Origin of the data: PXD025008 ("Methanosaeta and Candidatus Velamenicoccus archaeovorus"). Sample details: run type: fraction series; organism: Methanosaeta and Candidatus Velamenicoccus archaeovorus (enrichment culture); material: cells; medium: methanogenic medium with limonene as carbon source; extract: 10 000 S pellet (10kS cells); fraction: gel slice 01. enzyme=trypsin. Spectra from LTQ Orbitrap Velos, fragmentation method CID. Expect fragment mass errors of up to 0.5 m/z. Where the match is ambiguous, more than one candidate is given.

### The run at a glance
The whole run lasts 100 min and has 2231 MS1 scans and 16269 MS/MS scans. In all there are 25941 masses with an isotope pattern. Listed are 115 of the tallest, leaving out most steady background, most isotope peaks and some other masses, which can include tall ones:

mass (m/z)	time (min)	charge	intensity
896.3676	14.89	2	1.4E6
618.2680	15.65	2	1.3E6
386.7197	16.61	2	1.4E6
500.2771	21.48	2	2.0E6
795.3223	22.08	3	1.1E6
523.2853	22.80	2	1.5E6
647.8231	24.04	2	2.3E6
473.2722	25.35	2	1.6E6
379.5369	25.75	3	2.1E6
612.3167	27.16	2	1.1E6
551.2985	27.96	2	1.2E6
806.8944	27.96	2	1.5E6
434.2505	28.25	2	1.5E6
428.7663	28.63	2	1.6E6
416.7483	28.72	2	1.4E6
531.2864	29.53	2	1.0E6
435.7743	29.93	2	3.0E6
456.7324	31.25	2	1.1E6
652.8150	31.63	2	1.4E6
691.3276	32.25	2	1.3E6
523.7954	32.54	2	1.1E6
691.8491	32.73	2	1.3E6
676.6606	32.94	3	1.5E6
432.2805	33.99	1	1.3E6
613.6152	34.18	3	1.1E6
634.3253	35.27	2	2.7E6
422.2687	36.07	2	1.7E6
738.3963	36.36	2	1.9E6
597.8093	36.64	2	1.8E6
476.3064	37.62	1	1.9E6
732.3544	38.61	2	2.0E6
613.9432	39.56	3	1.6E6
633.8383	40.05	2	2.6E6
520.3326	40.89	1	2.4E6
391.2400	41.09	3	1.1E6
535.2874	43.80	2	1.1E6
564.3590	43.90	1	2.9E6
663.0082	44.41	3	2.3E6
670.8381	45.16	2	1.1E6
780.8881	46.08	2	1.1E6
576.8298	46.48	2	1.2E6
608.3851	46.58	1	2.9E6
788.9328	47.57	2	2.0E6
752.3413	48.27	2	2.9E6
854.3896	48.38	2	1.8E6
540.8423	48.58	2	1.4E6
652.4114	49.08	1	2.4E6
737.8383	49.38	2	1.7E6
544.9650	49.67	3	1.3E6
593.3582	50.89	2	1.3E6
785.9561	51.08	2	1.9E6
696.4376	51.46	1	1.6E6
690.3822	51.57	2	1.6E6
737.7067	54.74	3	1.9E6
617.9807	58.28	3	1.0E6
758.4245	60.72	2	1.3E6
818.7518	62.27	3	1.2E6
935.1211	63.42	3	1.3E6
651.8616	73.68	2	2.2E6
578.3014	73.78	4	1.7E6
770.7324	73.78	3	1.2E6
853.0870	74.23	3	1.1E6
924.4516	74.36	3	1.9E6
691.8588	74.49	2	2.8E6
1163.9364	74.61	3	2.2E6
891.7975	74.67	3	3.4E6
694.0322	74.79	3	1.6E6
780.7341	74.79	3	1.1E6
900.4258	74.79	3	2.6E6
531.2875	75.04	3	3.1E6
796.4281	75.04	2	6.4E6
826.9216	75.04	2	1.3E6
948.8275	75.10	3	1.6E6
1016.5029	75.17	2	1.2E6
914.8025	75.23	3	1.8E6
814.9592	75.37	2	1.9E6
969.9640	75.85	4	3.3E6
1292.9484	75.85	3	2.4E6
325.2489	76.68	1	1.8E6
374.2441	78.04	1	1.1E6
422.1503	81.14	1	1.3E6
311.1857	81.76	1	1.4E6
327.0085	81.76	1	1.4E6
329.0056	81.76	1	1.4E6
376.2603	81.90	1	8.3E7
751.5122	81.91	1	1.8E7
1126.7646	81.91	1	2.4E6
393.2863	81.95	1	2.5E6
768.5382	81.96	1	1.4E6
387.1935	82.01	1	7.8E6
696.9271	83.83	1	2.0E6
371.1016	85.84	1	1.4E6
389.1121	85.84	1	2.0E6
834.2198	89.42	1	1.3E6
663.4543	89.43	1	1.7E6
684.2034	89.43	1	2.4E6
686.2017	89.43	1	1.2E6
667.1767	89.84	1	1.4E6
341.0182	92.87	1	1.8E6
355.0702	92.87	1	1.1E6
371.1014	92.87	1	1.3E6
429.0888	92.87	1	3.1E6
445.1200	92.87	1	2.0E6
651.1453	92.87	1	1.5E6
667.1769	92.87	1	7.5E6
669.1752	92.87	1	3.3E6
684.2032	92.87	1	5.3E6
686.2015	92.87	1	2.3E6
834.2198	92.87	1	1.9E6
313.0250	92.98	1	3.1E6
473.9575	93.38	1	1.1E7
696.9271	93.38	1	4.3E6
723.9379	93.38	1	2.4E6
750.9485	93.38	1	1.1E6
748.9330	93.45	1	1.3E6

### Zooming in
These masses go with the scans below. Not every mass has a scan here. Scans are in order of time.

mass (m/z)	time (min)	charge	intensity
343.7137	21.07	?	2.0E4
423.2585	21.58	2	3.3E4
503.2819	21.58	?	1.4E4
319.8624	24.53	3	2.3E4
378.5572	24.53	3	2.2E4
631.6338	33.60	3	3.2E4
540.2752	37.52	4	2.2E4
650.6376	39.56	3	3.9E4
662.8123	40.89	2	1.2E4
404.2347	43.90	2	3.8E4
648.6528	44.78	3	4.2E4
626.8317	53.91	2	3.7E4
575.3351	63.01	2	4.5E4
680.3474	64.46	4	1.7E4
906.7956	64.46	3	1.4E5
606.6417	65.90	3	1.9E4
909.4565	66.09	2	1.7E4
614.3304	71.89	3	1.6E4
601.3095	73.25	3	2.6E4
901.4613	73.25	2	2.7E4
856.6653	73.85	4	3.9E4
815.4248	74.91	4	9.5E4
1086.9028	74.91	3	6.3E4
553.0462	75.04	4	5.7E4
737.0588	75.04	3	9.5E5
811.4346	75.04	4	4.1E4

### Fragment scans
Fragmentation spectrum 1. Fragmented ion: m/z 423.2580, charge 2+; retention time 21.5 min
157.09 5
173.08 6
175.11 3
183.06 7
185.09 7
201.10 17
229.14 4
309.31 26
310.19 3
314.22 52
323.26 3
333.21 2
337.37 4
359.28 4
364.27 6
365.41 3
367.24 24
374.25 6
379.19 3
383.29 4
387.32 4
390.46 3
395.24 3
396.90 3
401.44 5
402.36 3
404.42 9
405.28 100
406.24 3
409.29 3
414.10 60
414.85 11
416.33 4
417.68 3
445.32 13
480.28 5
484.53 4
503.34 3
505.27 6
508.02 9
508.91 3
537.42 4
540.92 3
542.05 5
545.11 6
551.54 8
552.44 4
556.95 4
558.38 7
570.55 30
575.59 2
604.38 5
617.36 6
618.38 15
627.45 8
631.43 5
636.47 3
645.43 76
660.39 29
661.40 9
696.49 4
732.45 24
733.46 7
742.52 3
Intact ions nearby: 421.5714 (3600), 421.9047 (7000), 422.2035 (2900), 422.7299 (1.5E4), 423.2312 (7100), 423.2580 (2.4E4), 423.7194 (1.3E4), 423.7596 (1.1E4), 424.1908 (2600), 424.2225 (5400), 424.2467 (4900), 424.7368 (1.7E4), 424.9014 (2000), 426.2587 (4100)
Suggested sequence: ISSIAGVAK
Confidence in the match: very likely, 85%
Explained peaks:
  173.08 a2
  183.06 b2-H2O
  201.10 b2
  314.22 y7-H2O++
  374.25 y4
  383.29 b4-H2O
  414.10 prec-H2O++
  445.32 y5
  558.38 y6
  627.45 y7-H2O
  645.43 y7
  732.45 y8
  733.46 y8 isotope

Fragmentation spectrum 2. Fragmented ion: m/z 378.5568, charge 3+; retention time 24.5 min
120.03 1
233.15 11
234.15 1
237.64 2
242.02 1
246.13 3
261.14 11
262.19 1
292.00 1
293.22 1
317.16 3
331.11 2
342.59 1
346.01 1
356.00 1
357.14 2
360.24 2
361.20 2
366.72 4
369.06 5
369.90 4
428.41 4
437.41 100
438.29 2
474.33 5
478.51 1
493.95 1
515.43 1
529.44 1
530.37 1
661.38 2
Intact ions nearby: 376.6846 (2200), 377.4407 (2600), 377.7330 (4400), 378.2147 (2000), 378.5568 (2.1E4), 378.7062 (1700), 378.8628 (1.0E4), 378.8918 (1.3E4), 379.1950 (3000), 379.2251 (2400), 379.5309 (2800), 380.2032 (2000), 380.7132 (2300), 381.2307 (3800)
Suggested sequence: FLETLVNGLK
Confidence in the match: likely, 70%
Explained peaks:
  233.15 a2
  261.14 b2
  317.16 y3
  428.41 y8-H2O++
  437.41 y8++

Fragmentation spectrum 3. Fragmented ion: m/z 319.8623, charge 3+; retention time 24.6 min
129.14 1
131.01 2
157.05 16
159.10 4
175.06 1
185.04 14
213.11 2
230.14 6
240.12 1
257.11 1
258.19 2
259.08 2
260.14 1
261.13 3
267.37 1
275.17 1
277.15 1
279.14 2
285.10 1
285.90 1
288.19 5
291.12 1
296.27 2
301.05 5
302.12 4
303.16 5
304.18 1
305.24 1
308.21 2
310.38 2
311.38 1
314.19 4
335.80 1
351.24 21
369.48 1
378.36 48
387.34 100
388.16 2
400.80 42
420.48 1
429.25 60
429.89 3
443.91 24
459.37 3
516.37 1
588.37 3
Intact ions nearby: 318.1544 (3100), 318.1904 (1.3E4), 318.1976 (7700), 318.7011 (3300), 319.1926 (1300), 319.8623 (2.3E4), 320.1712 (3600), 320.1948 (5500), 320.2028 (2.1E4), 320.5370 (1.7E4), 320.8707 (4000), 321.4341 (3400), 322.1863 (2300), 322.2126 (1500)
Suggested sequence: ALEKDLIR
Confidence in the match: near certain, 99%
Explained peaks:
  157.05 a2 or y1-H2O
  185.04 b2
  288.19 y2
  378.36 y6-H2O++
  387.34 y6++
  443.91 y7++

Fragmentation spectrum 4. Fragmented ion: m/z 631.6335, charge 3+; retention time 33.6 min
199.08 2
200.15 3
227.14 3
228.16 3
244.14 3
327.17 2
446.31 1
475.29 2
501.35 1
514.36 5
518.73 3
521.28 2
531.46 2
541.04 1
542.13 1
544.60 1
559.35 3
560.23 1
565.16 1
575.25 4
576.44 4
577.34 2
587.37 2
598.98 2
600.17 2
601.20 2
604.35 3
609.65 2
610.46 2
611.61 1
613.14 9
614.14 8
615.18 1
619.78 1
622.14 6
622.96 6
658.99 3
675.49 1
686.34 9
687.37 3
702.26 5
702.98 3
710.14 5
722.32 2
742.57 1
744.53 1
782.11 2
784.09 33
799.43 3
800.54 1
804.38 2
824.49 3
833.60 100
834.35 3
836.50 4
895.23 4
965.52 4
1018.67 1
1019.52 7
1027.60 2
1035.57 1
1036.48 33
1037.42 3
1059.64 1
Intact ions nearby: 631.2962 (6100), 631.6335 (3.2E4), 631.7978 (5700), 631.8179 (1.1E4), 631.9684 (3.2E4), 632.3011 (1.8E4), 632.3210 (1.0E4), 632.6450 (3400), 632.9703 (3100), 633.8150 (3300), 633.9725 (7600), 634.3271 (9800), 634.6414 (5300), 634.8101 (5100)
Suggested sequence: NIVYSGNHGFEAEGSGVR
Confidence in the match: near certain, 98%
Explained peaks:
  200.15 a2
  228.16 b2
  327.17 b3
  475.29 y5
  559.35 b5-H2O
  560.23 b5-H2O isotope
  604.35 y6
  658.99 y13++
  702.26 y14++
  784.09 y15++
  804.38 y8
  833.60 y16++

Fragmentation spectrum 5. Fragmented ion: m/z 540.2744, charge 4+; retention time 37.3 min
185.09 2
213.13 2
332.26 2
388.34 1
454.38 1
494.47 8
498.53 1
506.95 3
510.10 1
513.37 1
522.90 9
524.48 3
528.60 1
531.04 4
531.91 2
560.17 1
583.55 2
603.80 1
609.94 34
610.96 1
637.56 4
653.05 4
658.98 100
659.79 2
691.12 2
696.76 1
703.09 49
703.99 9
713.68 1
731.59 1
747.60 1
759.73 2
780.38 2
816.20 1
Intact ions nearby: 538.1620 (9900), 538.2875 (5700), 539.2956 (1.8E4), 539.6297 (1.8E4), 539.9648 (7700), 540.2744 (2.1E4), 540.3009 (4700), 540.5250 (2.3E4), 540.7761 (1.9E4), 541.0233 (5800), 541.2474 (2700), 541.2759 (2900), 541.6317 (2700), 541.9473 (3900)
Suggested sequence: AIM(+15.99)PVHLYGQAADM(+15.99)DPIRK
Confidence in the match: very likely, 85%
Explained peaks:
  185.09 b2
  658.98 y17+++

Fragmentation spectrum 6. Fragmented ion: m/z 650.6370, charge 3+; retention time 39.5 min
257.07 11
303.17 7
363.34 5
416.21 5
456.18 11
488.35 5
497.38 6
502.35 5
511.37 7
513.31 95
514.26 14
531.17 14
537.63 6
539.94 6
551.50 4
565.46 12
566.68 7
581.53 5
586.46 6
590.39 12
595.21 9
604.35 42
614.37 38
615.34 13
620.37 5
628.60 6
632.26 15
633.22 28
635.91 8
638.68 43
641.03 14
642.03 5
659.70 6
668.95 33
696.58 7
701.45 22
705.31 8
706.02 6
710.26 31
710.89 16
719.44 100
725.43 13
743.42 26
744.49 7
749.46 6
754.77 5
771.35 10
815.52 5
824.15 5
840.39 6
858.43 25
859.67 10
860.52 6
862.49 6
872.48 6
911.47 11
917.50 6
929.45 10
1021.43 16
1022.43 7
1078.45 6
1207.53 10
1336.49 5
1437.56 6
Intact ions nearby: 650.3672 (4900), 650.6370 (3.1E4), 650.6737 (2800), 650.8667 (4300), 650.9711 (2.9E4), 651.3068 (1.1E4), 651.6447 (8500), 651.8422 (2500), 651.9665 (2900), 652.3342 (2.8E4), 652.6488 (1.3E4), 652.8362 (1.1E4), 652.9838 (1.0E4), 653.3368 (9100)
Suggested sequence: AYGDHGGLSYGEETPLAGR
Confidence in the match: near certain, 99%
Explained peaks:
  257.07 y5++
  303.17 y3
  416.21 y4
  456.18 y9-H2O++
  502.35 b10-H2O++
  511.37 b10++
  513.31 y5
  514.26 y5 isotope
  539.94 b11++
  590.39 y11++
  595.21 b12-H2O++
  604.35 b12++
  614.37 y6
  615.34 y6 isotope
  668.95 b13++
  710.26 b14-H2O++
  719.44 b14++
  725.43 y7-H2O
  743.42 y7
  744.49 y7 isotope
  771.35 b8
  815.52 b16-H2O++
  840.39 b9-H2O
  858.43 b9 or y17++
  872.48 y8
  911.47 y9-H2O
  929.45 y9
  1021.43 b10
  1022.43 b10 isotope
  1078.45 b11
  1207.53 b12
  1336.49 b13
  1437.56 b14

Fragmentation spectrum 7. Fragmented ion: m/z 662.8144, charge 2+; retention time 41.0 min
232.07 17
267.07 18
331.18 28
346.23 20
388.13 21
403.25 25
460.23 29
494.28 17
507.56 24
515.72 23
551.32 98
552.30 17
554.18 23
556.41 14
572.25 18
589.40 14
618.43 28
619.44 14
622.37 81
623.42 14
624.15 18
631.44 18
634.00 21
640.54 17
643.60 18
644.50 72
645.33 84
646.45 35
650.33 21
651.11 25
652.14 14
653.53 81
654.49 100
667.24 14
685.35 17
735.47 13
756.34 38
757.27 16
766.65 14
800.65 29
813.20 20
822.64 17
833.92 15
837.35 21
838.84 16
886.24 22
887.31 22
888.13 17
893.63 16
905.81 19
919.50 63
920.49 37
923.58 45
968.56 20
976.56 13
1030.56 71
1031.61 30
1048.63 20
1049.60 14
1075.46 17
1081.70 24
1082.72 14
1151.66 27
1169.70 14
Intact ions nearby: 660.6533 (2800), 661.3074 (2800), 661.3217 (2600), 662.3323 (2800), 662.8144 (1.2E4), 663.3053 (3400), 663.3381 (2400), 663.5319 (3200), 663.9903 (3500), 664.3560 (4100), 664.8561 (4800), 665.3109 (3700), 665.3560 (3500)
Suggested sequence: EM(+15.99)EPSLAGYVGR
Confidence in the match: near certain, 99%
Explained peaks:
  232.07 y2
  331.18 y3
  388.13 b3-H2O
  460.23 y9++
  494.28 y4
  551.32 y5
  552.30 y5 isotope
  572.25 b5-H2O
  622.37 y6
  623.42 y6 isotope
  653.53 prec-H2O++
  685.35 b6-H2O
  735.47 y7
  756.34 b7-H2O
  757.27 b7-H2O isotope
  822.64 y8
  919.50 y9
  920.49 y9 isotope
  976.56 b9-H2O
  1048.63 y10
  1049.60 y10 isotope
  1075.46 b10-H2O

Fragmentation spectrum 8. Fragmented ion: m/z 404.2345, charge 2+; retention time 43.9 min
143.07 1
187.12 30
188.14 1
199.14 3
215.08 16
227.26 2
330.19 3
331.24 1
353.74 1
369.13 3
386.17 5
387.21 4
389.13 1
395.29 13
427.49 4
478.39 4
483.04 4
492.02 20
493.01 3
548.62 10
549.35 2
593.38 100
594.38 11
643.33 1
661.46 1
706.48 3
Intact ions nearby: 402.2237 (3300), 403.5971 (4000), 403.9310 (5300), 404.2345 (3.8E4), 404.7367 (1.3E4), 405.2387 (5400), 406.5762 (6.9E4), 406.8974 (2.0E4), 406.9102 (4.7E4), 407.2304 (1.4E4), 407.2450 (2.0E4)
Suggested sequence: TLDFALK
Confidence in the match: near certain, 99%
Explained peaks:
  187.12 a2
  215.08 b2
  330.19 b3
  395.29 prec-H2O++
  478.39 y4
  593.38 y5
  594.38 y5 isotope
  661.46 b6
  706.48 y6

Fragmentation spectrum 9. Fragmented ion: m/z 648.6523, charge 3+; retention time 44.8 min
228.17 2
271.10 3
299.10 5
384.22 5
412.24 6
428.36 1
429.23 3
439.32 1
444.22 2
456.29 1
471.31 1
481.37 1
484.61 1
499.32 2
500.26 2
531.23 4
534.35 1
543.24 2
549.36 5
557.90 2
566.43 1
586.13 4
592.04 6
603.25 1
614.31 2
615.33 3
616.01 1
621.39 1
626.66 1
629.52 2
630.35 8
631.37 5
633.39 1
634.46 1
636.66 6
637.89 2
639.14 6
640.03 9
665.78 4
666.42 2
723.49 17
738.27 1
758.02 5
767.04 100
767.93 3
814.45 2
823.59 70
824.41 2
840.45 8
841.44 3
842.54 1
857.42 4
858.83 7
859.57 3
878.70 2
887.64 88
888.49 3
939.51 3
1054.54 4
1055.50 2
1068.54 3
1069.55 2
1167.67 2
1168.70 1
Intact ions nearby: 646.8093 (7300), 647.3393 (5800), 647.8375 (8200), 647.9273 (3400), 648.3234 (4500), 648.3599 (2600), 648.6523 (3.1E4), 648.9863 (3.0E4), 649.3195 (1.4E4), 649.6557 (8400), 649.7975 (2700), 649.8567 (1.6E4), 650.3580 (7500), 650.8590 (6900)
Suggested sequence: GIGAISDTDEQPIFTHSR
Confidence in the match: near certain, 99%
Explained peaks:
  299.10 b4
  384.22 a5
  412.24 b5
  429.23 y7++
  557.90 y9++
  615.33 y10++
  630.35 y5-NH3
  640.03 b13-H2O++
  665.78 y11++
  723.49 y12++
  767.04 y13++
  814.45 y14-H2O++
  823.59 y14++
  840.45 y7-NH3
  841.44 y7-NH3 isotope
  857.42 y7
  858.83 y15++
  887.64 y16++

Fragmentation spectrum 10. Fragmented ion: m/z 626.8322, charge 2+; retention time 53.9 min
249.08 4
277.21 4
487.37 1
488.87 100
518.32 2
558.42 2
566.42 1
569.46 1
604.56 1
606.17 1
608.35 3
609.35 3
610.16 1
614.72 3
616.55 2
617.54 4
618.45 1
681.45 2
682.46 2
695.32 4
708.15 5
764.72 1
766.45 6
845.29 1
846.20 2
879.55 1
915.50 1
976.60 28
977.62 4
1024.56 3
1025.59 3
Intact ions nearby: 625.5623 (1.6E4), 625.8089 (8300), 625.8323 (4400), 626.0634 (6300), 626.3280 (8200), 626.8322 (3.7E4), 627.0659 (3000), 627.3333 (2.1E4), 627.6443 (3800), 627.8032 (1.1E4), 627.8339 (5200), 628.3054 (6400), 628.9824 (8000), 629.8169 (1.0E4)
Suggested sequence: YLPIAEDIYR
Confidence in the match: near certain, 99%
Explained peaks:
  249.08 a2
  277.21 b2
  487.37 b4
  488.87 y8++
  558.42 b5
  695.32 y5
  766.45 y6
  976.60 y8
  977.62 y8 isotope

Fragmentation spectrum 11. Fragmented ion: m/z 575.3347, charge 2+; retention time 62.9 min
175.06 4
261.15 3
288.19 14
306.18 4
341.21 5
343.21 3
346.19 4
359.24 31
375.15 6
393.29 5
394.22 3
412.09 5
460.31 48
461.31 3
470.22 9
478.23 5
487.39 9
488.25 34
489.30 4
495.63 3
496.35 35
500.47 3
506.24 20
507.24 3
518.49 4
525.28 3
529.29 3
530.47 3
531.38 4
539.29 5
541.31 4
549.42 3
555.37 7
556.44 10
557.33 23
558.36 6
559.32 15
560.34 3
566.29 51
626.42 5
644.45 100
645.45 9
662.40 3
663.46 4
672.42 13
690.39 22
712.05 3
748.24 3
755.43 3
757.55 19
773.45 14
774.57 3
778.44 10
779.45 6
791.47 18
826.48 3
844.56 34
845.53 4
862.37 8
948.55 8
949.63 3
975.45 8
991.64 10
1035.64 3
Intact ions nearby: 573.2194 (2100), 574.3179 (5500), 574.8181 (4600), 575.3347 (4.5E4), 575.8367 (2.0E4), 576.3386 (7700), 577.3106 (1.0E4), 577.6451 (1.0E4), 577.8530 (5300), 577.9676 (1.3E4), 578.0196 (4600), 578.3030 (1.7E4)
Suggested sequence: SAFSIALTALR
Confidence in the match: near certain, 99%
Explained peaks:
  175.06 y1
  288.19 y2 or b3-H2O
  306.18 b3
  341.21 y3-H2O
  359.24 y3
  375.15 b4-H2O
  393.29 b4
  460.31 y4
  461.31 y4 isotope
  478.23 a5
  487.39 y9-H2O++
  488.25 b5-H2O
  489.30 b5-H2O isotope
  496.35 y9++
  506.24 b5
  507.24 b5 isotope
  555.37 y5-H2O
  556.44 y5-NH3
  559.32 b6-H2O
  560.34 b6-H2O isotope
  566.29 prec-H2O++
  626.42 y6-H2O
  644.45 y6
  645.45 y6 isotope
  662.40 a7
  672.42 b7-H2O
  690.39 b7
  757.55 y7
  773.45 b8-H2O
  774.57 b8-H2O isotope
  791.47 b8
  826.48 y8-H2O
  844.56 y8
  845.53 y8 isotope
  862.37 b9
  975.45 b10
  991.64 y9

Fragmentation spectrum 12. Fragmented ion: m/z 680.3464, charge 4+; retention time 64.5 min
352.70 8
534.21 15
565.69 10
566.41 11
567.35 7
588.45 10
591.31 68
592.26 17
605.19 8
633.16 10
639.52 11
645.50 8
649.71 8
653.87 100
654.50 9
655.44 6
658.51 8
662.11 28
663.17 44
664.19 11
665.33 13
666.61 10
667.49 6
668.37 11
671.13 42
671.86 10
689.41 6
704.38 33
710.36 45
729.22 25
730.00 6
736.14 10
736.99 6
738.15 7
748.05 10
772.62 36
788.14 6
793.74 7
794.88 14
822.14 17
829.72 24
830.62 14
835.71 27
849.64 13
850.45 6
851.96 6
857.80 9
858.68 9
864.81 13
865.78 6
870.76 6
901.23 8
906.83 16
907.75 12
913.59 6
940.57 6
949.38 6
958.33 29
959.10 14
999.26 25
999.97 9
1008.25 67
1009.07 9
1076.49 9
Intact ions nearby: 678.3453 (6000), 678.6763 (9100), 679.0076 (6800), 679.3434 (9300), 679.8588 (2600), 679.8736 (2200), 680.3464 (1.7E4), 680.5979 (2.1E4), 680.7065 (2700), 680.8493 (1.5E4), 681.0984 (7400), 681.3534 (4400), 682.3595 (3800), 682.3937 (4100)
Suggested sequence: TIAAGVANTGGYVWKVPDDVLGGGDGTK
Confidence in the match: very likely, 90%
Explained peaks:
  352.70 y8++
  534.21 y6
  591.31 y7
  592.26 y7 isotope
  704.38 y8
  772.62 y15++
  788.14 y24+++
  794.88 b16++
  822.14 y16++
  835.71 y26+++
  901.23 b18++
  913.59 b11
  999.26 b20-H2O++
  1008.25 b20++
  1076.49 b12

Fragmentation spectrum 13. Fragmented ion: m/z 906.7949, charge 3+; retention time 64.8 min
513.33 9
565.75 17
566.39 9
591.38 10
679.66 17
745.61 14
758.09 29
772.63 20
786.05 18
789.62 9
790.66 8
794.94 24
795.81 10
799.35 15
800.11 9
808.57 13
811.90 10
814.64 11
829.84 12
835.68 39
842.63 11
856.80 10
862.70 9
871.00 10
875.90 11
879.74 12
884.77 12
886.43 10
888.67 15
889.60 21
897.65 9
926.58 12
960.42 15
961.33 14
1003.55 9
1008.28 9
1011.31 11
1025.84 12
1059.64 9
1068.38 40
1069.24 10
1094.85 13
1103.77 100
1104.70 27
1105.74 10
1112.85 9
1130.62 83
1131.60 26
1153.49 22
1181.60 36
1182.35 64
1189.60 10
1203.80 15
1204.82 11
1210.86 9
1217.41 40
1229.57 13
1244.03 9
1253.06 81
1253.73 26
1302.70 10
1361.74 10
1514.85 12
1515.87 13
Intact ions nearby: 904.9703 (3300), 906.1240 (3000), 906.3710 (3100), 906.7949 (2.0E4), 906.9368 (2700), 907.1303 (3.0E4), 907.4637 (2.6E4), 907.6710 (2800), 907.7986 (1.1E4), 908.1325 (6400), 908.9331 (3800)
The same neutral mass as scan 12, in a different charge state and at about the same time. Recurring here: that scan's b16++, b20++, y7, y15++ and y26+++.
Suggested sequence: TIAAGVANTGGYVWKVPDDVLGGGDGTK
Confidence in the match: near certain, 99%
Explained peaks:
  513.33 b6
  591.38 y7
  679.66 y14++
  745.61 b15++
  772.63 y15++
  786.05 b16-H2O++
  794.94 b16++
  799.35 b9
  811.90 y25+++
  835.68 y26+++
  960.42 y19++
  1008.28 b20++
  1011.31 y20++
  1068.38 y21++
  1103.77 y22++
  1130.62 y12
  1131.60 y12 isotope
  1153.49 y23++
  1181.60 y24++
  1217.41 y25++
  1229.57 y13
  1253.06 y26++
  1361.74 b14

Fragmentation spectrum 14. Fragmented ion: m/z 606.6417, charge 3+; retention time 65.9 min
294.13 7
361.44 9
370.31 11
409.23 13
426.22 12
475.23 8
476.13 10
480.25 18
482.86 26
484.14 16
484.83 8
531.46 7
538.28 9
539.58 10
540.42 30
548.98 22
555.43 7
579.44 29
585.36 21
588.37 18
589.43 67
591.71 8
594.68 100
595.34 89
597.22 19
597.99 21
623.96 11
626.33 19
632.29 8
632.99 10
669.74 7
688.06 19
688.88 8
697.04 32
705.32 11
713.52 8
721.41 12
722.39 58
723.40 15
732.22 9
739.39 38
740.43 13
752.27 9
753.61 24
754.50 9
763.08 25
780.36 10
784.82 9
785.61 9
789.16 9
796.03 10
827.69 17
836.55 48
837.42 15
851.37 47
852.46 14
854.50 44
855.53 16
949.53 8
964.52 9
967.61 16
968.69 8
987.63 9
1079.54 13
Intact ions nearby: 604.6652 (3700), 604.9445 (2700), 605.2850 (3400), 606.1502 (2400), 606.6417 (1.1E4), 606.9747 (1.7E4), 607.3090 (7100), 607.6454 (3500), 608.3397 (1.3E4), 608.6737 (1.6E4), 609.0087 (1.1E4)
Suggested sequence: QLALEAIDIEQNWM(+15.99)K
Confidence in the match: near certain, 99%
Explained peaks:
  294.13 y2
  370.31 b7++
  409.23 b4-NH3
  426.22 b4 or y6++
  475.23 b9-H2O++
  480.25 y3
  482.86 y7++
  531.46 y8-H2O++
  538.28 b5-NH3
  540.42 y8++
  548.98 b10++
  555.43 b5
  626.33 b6
  632.29 y10++
  669.74 b12++
  697.04 y11++
  705.32 y5-NH3
  721.41 b7-H2O
  722.39 y5
  723.40 y5 isotope
  739.39 b7
  740.43 b7 isotope
  753.61 y12++
  763.08 b13++
  789.16 y13++
  836.55 b14++
  851.37 y6
  852.46 y6 isotope
  854.50 b8
  855.53 b8 isotope
  949.53 b9-H2O
  964.52 y7
  967.61 b9
  968.69 b9 isotope
  1079.54 y8

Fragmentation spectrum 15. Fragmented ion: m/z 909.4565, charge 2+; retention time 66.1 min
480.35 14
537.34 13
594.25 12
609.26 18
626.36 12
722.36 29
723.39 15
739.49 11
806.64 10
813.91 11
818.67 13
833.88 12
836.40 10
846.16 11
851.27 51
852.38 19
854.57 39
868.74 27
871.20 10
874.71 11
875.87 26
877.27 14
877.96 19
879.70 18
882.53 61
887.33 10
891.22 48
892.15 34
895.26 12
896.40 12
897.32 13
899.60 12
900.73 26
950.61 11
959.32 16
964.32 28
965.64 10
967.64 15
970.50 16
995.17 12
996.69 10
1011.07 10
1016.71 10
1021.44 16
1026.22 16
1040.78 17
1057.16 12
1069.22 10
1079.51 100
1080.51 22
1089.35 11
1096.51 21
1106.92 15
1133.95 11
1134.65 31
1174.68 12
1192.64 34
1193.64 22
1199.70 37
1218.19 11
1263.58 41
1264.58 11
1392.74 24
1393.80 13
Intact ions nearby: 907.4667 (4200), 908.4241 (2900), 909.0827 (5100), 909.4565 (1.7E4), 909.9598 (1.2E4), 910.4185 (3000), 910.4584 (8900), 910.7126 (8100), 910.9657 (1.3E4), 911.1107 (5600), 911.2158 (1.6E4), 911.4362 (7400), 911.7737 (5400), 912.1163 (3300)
Same neutral mass as scan 14, at another charge and at about the same time. Recurring here: scan 14's b7, b8, b9, y3, y5, y6, y7 and y8.
Suggested sequence: QLALEAIDIEQNWM(+15.99)K
Confidence in the match: near certain, 99%
Explained peaks:
  480.35 y3
  537.34 b5-H2O
  594.25 y4
  609.26 b6-NH3
  626.36 b6
  722.36 y5
  723.39 y5 isotope
  739.49 b7
  836.40 b8-H2O or y14-H2O++
  851.27 y6
  852.38 y6 isotope
  854.57 b8
  900.73 prec-H2O++
  950.61 b9-NH3
  964.32 y7
  967.64 b9
  1079.51 y8
  1080.51 y8 isotope
  1096.51 b10
  1192.64 y9
  1193.64 y9 isotope
  1263.58 y10
  1264.58 y10 isotope
  1392.74 y11
  1393.80 y11 isotope

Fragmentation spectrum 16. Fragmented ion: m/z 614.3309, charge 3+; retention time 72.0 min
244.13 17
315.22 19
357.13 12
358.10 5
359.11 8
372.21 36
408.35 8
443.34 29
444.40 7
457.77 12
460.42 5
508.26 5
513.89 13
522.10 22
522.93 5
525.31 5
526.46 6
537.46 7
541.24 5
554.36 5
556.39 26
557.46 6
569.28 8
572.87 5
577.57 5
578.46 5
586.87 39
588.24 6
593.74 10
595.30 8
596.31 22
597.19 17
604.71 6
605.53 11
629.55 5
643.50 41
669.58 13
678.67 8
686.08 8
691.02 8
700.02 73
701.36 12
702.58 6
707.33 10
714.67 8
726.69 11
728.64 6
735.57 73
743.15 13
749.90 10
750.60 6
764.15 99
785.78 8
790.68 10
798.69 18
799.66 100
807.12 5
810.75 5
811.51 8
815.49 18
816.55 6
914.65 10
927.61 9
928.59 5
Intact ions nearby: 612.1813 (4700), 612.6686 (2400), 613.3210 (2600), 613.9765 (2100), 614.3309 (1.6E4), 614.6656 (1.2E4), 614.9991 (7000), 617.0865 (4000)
Suggested sequence: ARPEDFVVEEILAGAPK
Confidence in the match: near certain, 99%
Explained peaks:
  244.13 y2
  315.22 y3
  372.21 y4
  408.35 b7++
  443.34 y5
  444.40 y5 isotope
  457.77 b8++
  556.39 y6
  557.46 y6 isotope
  569.28 b5
  586.87 b10++
  643.50 b11++
  669.58 y7
  691.02 b12-H2O++
  700.02 b12++
  726.69 b13-H2O++
  735.57 b13++
  764.15 b14++
  790.68 b15-H2O++
  799.66 b15++
  815.49 b7
  816.55 b7 isotope
  914.65 b8
  927.61 y9
  928.59 y9 isotope

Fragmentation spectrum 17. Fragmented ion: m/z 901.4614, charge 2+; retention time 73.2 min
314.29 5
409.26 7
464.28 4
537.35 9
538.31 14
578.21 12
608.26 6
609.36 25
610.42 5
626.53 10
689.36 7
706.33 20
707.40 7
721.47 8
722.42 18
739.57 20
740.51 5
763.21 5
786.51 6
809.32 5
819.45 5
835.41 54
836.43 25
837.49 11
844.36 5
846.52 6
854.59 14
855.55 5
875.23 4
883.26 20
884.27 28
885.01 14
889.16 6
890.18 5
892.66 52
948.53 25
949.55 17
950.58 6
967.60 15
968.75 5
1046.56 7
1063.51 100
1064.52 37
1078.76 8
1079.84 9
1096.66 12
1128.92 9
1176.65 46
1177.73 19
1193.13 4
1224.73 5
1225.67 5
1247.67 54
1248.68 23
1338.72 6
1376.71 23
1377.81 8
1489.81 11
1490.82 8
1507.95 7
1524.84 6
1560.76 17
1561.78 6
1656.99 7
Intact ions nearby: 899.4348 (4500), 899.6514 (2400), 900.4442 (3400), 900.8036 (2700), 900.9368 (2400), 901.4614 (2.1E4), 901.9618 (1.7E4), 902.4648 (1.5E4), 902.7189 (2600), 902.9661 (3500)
Compared with scan 15, the neutral mass is about 15.99 Da lighter. Shared peaks include scan 15's b6, b7, b8, b9 and b10. Shifted by that mass: scan 15's y3 to 464.28, y4 to 578.21, y5 to 706.33, y6 to 835.41, y7 to 948.53.
Suggested sequence: QLALEAIDIEQNWMK
Confidence in the match: near certain, 99%
Explained peaks:
  409.26 b4-NH3
  464.28 y3
  537.35 b5-H2O
  538.31 b5-NH3
  578.21 y4
  608.26 b6-H2O
  609.36 b6-NH3
  610.42 b6-NH3 isotope
  626.53 b6
  689.36 y5-NH3
  706.33 y5
  707.40 y5 isotope
  721.47 b7-H2O
  722.42 b7-NH3
  739.57 b7
  740.51 b7 isotope
  835.41 y6
  836.43 y6 isotope
  854.59 b8
  855.55 b8 isotope
  892.66 prec-H2O++
  948.53 y7
  967.60 b9
  968.75 b9 isotope
  1046.56 y8-NH3
  1063.51 y8
  1064.52 y8 isotope
  1078.76 b10-H2O
  1096.66 b10
  1176.65 y9
  1177.73 y9 isotope
  1224.73 b11
  1225.67 b11 isotope
  1247.67 y10
  1248.68 y10 isotope
  1338.72 b12
  1376.71 y11
  1377.81 y11 isotope
  1489.81 y12
  1490.82 y12 isotope
  1524.84 b13
  1560.76 y13
  1561.78 y13 isotope
  1656.99 y14-NH3

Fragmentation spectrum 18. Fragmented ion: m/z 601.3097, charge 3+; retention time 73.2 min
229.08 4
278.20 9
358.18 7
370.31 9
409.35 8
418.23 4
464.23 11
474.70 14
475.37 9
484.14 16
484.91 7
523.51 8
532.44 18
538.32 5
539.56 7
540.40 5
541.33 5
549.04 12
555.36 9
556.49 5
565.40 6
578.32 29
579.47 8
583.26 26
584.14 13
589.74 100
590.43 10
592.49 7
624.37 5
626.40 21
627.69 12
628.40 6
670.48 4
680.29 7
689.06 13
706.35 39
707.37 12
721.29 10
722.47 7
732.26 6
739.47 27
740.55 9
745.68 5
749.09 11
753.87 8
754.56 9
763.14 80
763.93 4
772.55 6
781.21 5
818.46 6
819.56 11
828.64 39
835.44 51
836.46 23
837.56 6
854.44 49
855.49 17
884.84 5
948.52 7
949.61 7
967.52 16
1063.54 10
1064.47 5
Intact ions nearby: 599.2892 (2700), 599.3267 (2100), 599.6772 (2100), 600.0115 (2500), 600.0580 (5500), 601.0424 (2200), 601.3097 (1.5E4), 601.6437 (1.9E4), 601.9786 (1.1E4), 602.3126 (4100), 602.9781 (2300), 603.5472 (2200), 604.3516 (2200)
The same neutral mass as scan 17, in a different charge state and at about the same time. The peaks in common include scan 17's b8, b9, y3, y4, y5, y6, y7 and y8.
Suggested sequence: QLALEAIDIEQNWMK
Confidence in the match: near certain, 99%
Explained peaks:
  278.20 y2
  370.31 b7++
  418.23 y6++
  464.23 y3
  474.70 y7++
  523.51 y8-H2O++
  532.44 y8++
  538.32 b5-NH3
  549.04 b10++
  555.36 b5
  578.32 y4
  579.47 y4 isotope
  624.37 y10++
  626.40 b6
  689.06 y11++
  706.35 y5
  707.37 y5 isotope
  739.47 b7
  740.55 b7 isotope
  753.87 b13-H2O++
  763.14 b13++
  818.46 y6-NH3
  819.56 b14-H2O++
  828.64 b14++
  835.44 y6
  836.46 y6 isotope
  854.44 b8
  855.49 b8 isotope
  948.52 y7
  967.52 b9
  1063.54 y8
  1064.47 y8 isotope

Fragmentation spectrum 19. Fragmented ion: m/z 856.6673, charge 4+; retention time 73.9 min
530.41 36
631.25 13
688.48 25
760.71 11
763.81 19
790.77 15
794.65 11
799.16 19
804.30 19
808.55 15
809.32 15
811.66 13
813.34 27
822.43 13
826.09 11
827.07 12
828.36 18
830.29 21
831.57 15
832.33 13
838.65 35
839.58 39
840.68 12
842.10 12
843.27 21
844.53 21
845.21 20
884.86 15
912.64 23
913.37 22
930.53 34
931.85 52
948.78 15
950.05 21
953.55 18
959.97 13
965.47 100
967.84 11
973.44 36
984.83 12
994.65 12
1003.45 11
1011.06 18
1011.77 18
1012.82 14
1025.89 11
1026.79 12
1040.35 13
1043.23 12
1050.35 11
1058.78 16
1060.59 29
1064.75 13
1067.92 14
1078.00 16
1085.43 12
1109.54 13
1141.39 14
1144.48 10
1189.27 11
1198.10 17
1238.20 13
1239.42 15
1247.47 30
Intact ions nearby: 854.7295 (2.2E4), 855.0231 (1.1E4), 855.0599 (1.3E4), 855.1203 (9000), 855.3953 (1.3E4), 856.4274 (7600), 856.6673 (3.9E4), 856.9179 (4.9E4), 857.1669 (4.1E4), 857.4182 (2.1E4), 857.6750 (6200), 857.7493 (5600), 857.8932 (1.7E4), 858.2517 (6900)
Suggested sequence: SSSLLEDSYGNVFAGKYESVFLVNQGTPEER with an M+1 precursor
Confidence in the match: toss-up, 50%
Explained peaks:
  530.41 y4
  631.25 y5
  688.48 y6
  884.86 y15++
  930.53 y8
  948.78 y16++
  1067.92 b20++
  1141.39 b21++
  1247.47 b23++

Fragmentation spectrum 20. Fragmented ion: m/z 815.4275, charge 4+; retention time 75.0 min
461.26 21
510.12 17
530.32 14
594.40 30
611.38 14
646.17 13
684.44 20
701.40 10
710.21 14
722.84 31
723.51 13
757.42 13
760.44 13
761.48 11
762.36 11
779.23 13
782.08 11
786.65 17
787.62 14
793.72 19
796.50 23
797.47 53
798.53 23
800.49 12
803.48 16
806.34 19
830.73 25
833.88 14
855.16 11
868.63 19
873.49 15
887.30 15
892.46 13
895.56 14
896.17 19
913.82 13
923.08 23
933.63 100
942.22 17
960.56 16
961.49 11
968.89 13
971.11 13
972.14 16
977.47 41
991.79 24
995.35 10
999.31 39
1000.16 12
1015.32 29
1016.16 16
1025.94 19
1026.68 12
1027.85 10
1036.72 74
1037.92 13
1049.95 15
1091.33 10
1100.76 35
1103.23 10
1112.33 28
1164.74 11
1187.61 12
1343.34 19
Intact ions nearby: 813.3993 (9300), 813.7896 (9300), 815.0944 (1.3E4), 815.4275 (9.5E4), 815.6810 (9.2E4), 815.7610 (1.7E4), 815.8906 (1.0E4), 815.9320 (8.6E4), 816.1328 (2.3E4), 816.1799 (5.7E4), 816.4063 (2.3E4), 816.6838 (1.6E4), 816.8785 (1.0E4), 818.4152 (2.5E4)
Suggested sequence: KM(+15.99)EQDLAQVQPVATEVVVLQYIDAIDAQK
Confidence in the match: near certain, 99%
Explained peaks:
  461.26 y4
  530.32 b9++
  594.40 b10++
  760.44 y7
  873.49 y8
  892.46 b16++
  942.22 b17++
  960.56 b8
  961.49 b8 isotope
  991.79 b18++
  1036.72 y19++ or y9
  1100.76 y20++
  1103.23 b20-H2O++
  1112.33 b20++
  1164.74 y10
  1187.61 b10
  1343.34 b24++

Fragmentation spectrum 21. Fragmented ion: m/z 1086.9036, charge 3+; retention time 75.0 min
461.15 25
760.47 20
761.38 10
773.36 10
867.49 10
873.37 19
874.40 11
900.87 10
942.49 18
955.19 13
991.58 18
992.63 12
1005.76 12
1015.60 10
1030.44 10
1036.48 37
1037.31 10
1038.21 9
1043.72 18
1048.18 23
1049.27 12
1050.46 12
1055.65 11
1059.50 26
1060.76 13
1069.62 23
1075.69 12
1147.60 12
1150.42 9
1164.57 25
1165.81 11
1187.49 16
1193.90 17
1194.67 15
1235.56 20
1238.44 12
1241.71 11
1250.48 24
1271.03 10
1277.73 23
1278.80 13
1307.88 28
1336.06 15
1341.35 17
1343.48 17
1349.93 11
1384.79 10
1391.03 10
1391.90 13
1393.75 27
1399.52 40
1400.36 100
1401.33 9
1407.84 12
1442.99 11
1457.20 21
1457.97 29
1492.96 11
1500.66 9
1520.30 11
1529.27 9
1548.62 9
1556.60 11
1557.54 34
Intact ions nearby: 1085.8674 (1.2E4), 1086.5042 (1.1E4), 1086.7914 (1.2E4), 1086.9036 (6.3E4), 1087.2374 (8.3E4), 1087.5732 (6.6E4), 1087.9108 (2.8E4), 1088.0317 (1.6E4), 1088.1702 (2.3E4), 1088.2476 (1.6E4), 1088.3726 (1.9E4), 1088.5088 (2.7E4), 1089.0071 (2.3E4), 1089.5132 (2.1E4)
Same neutral mass as scan 20, at another charge and at about the same time. The peaks in common include scan 20's b10, b18++, b24++, y4, y7, y8 and y10.
Suggested sequence: KM(+15.99)EQDLAQVQPVATEVVVLQYIDAIDAQK
Confidence in the match: near certain, 99%
Explained peaks:
  461.15 y4
  760.47 y7
  873.37 y8
  874.40 y8 isotope
  991.58 b18++
  1036.48 y9
  1037.31 y9 isotope
  1048.18 b19++
  1059.50 b9
  1150.42 y21++
  1164.57 y10
  1187.49 b10
  1193.90 b21++
  1250.48 b22++
  1277.73 y11
  1278.80 y11 isotope
  1307.88 b23++
  1343.48 b24++
  1399.52 b25++
  1457.20 b26++
  1492.96 b27++

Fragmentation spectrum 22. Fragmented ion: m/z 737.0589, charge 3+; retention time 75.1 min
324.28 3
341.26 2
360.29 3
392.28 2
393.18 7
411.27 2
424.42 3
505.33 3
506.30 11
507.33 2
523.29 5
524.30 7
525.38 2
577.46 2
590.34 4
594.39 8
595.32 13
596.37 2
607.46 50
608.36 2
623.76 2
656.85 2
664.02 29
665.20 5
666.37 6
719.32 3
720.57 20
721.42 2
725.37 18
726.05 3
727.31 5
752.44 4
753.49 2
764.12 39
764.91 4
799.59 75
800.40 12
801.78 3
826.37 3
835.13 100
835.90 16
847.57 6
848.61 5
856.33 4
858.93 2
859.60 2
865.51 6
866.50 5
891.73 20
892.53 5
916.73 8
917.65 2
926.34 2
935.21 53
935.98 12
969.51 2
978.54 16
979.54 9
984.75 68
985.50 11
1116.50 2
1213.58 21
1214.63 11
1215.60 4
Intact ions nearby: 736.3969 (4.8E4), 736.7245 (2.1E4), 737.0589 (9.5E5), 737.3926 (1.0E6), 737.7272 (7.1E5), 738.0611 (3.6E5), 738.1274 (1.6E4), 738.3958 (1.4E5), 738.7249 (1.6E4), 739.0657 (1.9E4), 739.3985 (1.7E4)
Suggested sequence: QLVSLAASLIPFLEHDDANR
Confidence in the match: near certain, 99%
Explained peaks:
  324.28 b3-NH3
  341.26 b3
  360.29 y3
  411.27 b4-NH3
  523.29 b5-H2O
  524.30 b5-NH3
  525.38 b5-NH3 isotope
  590.34 y5
  594.39 b6-H2O
  595.32 b6-NH3
  596.37 b6-NH3 isotope
  607.46 y10++
  664.02 y11++
  666.37 b7-NH3
  720.57 y12++
  727.31 y6
  752.44 b8-H2O
  764.12 y13++
  799.59 y14++
  835.13 y15++
  856.33 y7
  865.51 b9-H2O
  891.73 y16++
  916.73 b17-H2O++
  935.21 y17++
  969.51 y8
  978.54 b10-H2O
  979.54 b10-H2O isotope
  984.75 y18++
  1116.50 y9
  1213.58 y10
  1214.63 y10 isotope

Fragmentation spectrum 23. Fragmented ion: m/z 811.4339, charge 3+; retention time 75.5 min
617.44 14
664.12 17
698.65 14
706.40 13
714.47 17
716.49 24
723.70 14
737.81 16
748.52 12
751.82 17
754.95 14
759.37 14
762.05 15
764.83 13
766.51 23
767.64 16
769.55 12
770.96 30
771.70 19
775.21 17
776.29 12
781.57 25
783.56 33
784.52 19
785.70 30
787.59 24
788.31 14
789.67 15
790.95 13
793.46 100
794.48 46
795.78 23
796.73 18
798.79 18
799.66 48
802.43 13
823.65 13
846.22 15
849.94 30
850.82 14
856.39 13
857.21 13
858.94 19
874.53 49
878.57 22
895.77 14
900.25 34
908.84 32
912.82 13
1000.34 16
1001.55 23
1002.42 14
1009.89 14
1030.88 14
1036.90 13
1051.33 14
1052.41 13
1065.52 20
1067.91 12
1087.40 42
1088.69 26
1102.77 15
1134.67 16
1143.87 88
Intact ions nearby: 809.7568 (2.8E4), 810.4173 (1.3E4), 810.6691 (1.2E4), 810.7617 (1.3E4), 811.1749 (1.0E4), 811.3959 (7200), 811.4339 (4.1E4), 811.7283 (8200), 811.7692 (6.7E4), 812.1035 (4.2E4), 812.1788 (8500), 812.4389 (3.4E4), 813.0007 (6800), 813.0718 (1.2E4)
Suggested sequence: TIAFSNPN(+0.98)GQVTITLSAVEDLIK
Confidence in the match: toss-up, 60%
Competing matches: TIAFSN(+0.98)PNGQVTITLSAVEDLIK [long shot, 5%]; TIAFSNPNGQ(+0.98)VTITLSAVEDLIK [long shot, 5%]
The doubt is over which residue is modified.
Explained peaks (top candidate):
  617.44 y5
  716.49 y6
  723.70 b14++
  770.96 b15-H2O++
  787.59 y7
  823.65 b16++
  874.53 y8
  900.25 y17++
  908.84 b18++
  1087.40 b21++
  1088.69 y10
  1143.87 b22++

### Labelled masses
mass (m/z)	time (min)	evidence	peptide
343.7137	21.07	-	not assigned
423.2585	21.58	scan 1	ISSIAGVAK
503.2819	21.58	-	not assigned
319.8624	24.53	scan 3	ALEKDLIR
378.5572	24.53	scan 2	FLETLVNGLK (uncertain)
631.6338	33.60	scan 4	NIVYSGNHGFEAEGSGVR
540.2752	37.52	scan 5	AIM(+15.99)PVHLYGQAADM(+15.99)DPIRK
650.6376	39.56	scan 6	AYGDHGGLSYGEETPLAGR
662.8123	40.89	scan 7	EM(+15.99)EPSLAGYVGR
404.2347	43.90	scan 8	TLDFALK
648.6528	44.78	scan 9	GIGAISDTDEQPIFTHSR
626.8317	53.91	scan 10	YLPIAEDIYR
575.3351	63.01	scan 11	SAFSIALTALR
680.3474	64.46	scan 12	TIAAGVANTGGYVWKVPDDVLGGGDGTK
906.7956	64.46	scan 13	TIAAGVANTGGYVWKVPDDVLGGGDGTK
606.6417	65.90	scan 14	QLALEAIDIEQNWM(+15.99)K
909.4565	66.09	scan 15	QLALEAIDIEQNWM(+15.99)K
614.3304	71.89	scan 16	ARPEDFVVEEILAGAPK
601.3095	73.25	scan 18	QLALEAIDIEQNWMK
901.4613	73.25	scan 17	QLALEAIDIEQNWMK
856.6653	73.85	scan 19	SSSLLEDSYGNVFAGKYESVFLVNQGTPEER with an M+1 precursor (only a guess)
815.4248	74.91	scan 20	KM(+15.99)EQDLAQVQPVATEVVVLQYIDAIDAQK
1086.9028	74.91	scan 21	KM(+15.99)EQDLAQVQPVATEVVVLQYIDAIDAQK
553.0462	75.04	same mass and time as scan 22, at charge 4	QLVSLAASLIPFLEHDDANR
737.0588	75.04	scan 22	QLVSLAASLIPFLEHDDANR
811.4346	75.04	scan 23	TIAFSNPN(+0.98)GQVTITLSAVEDLIK (uncertain)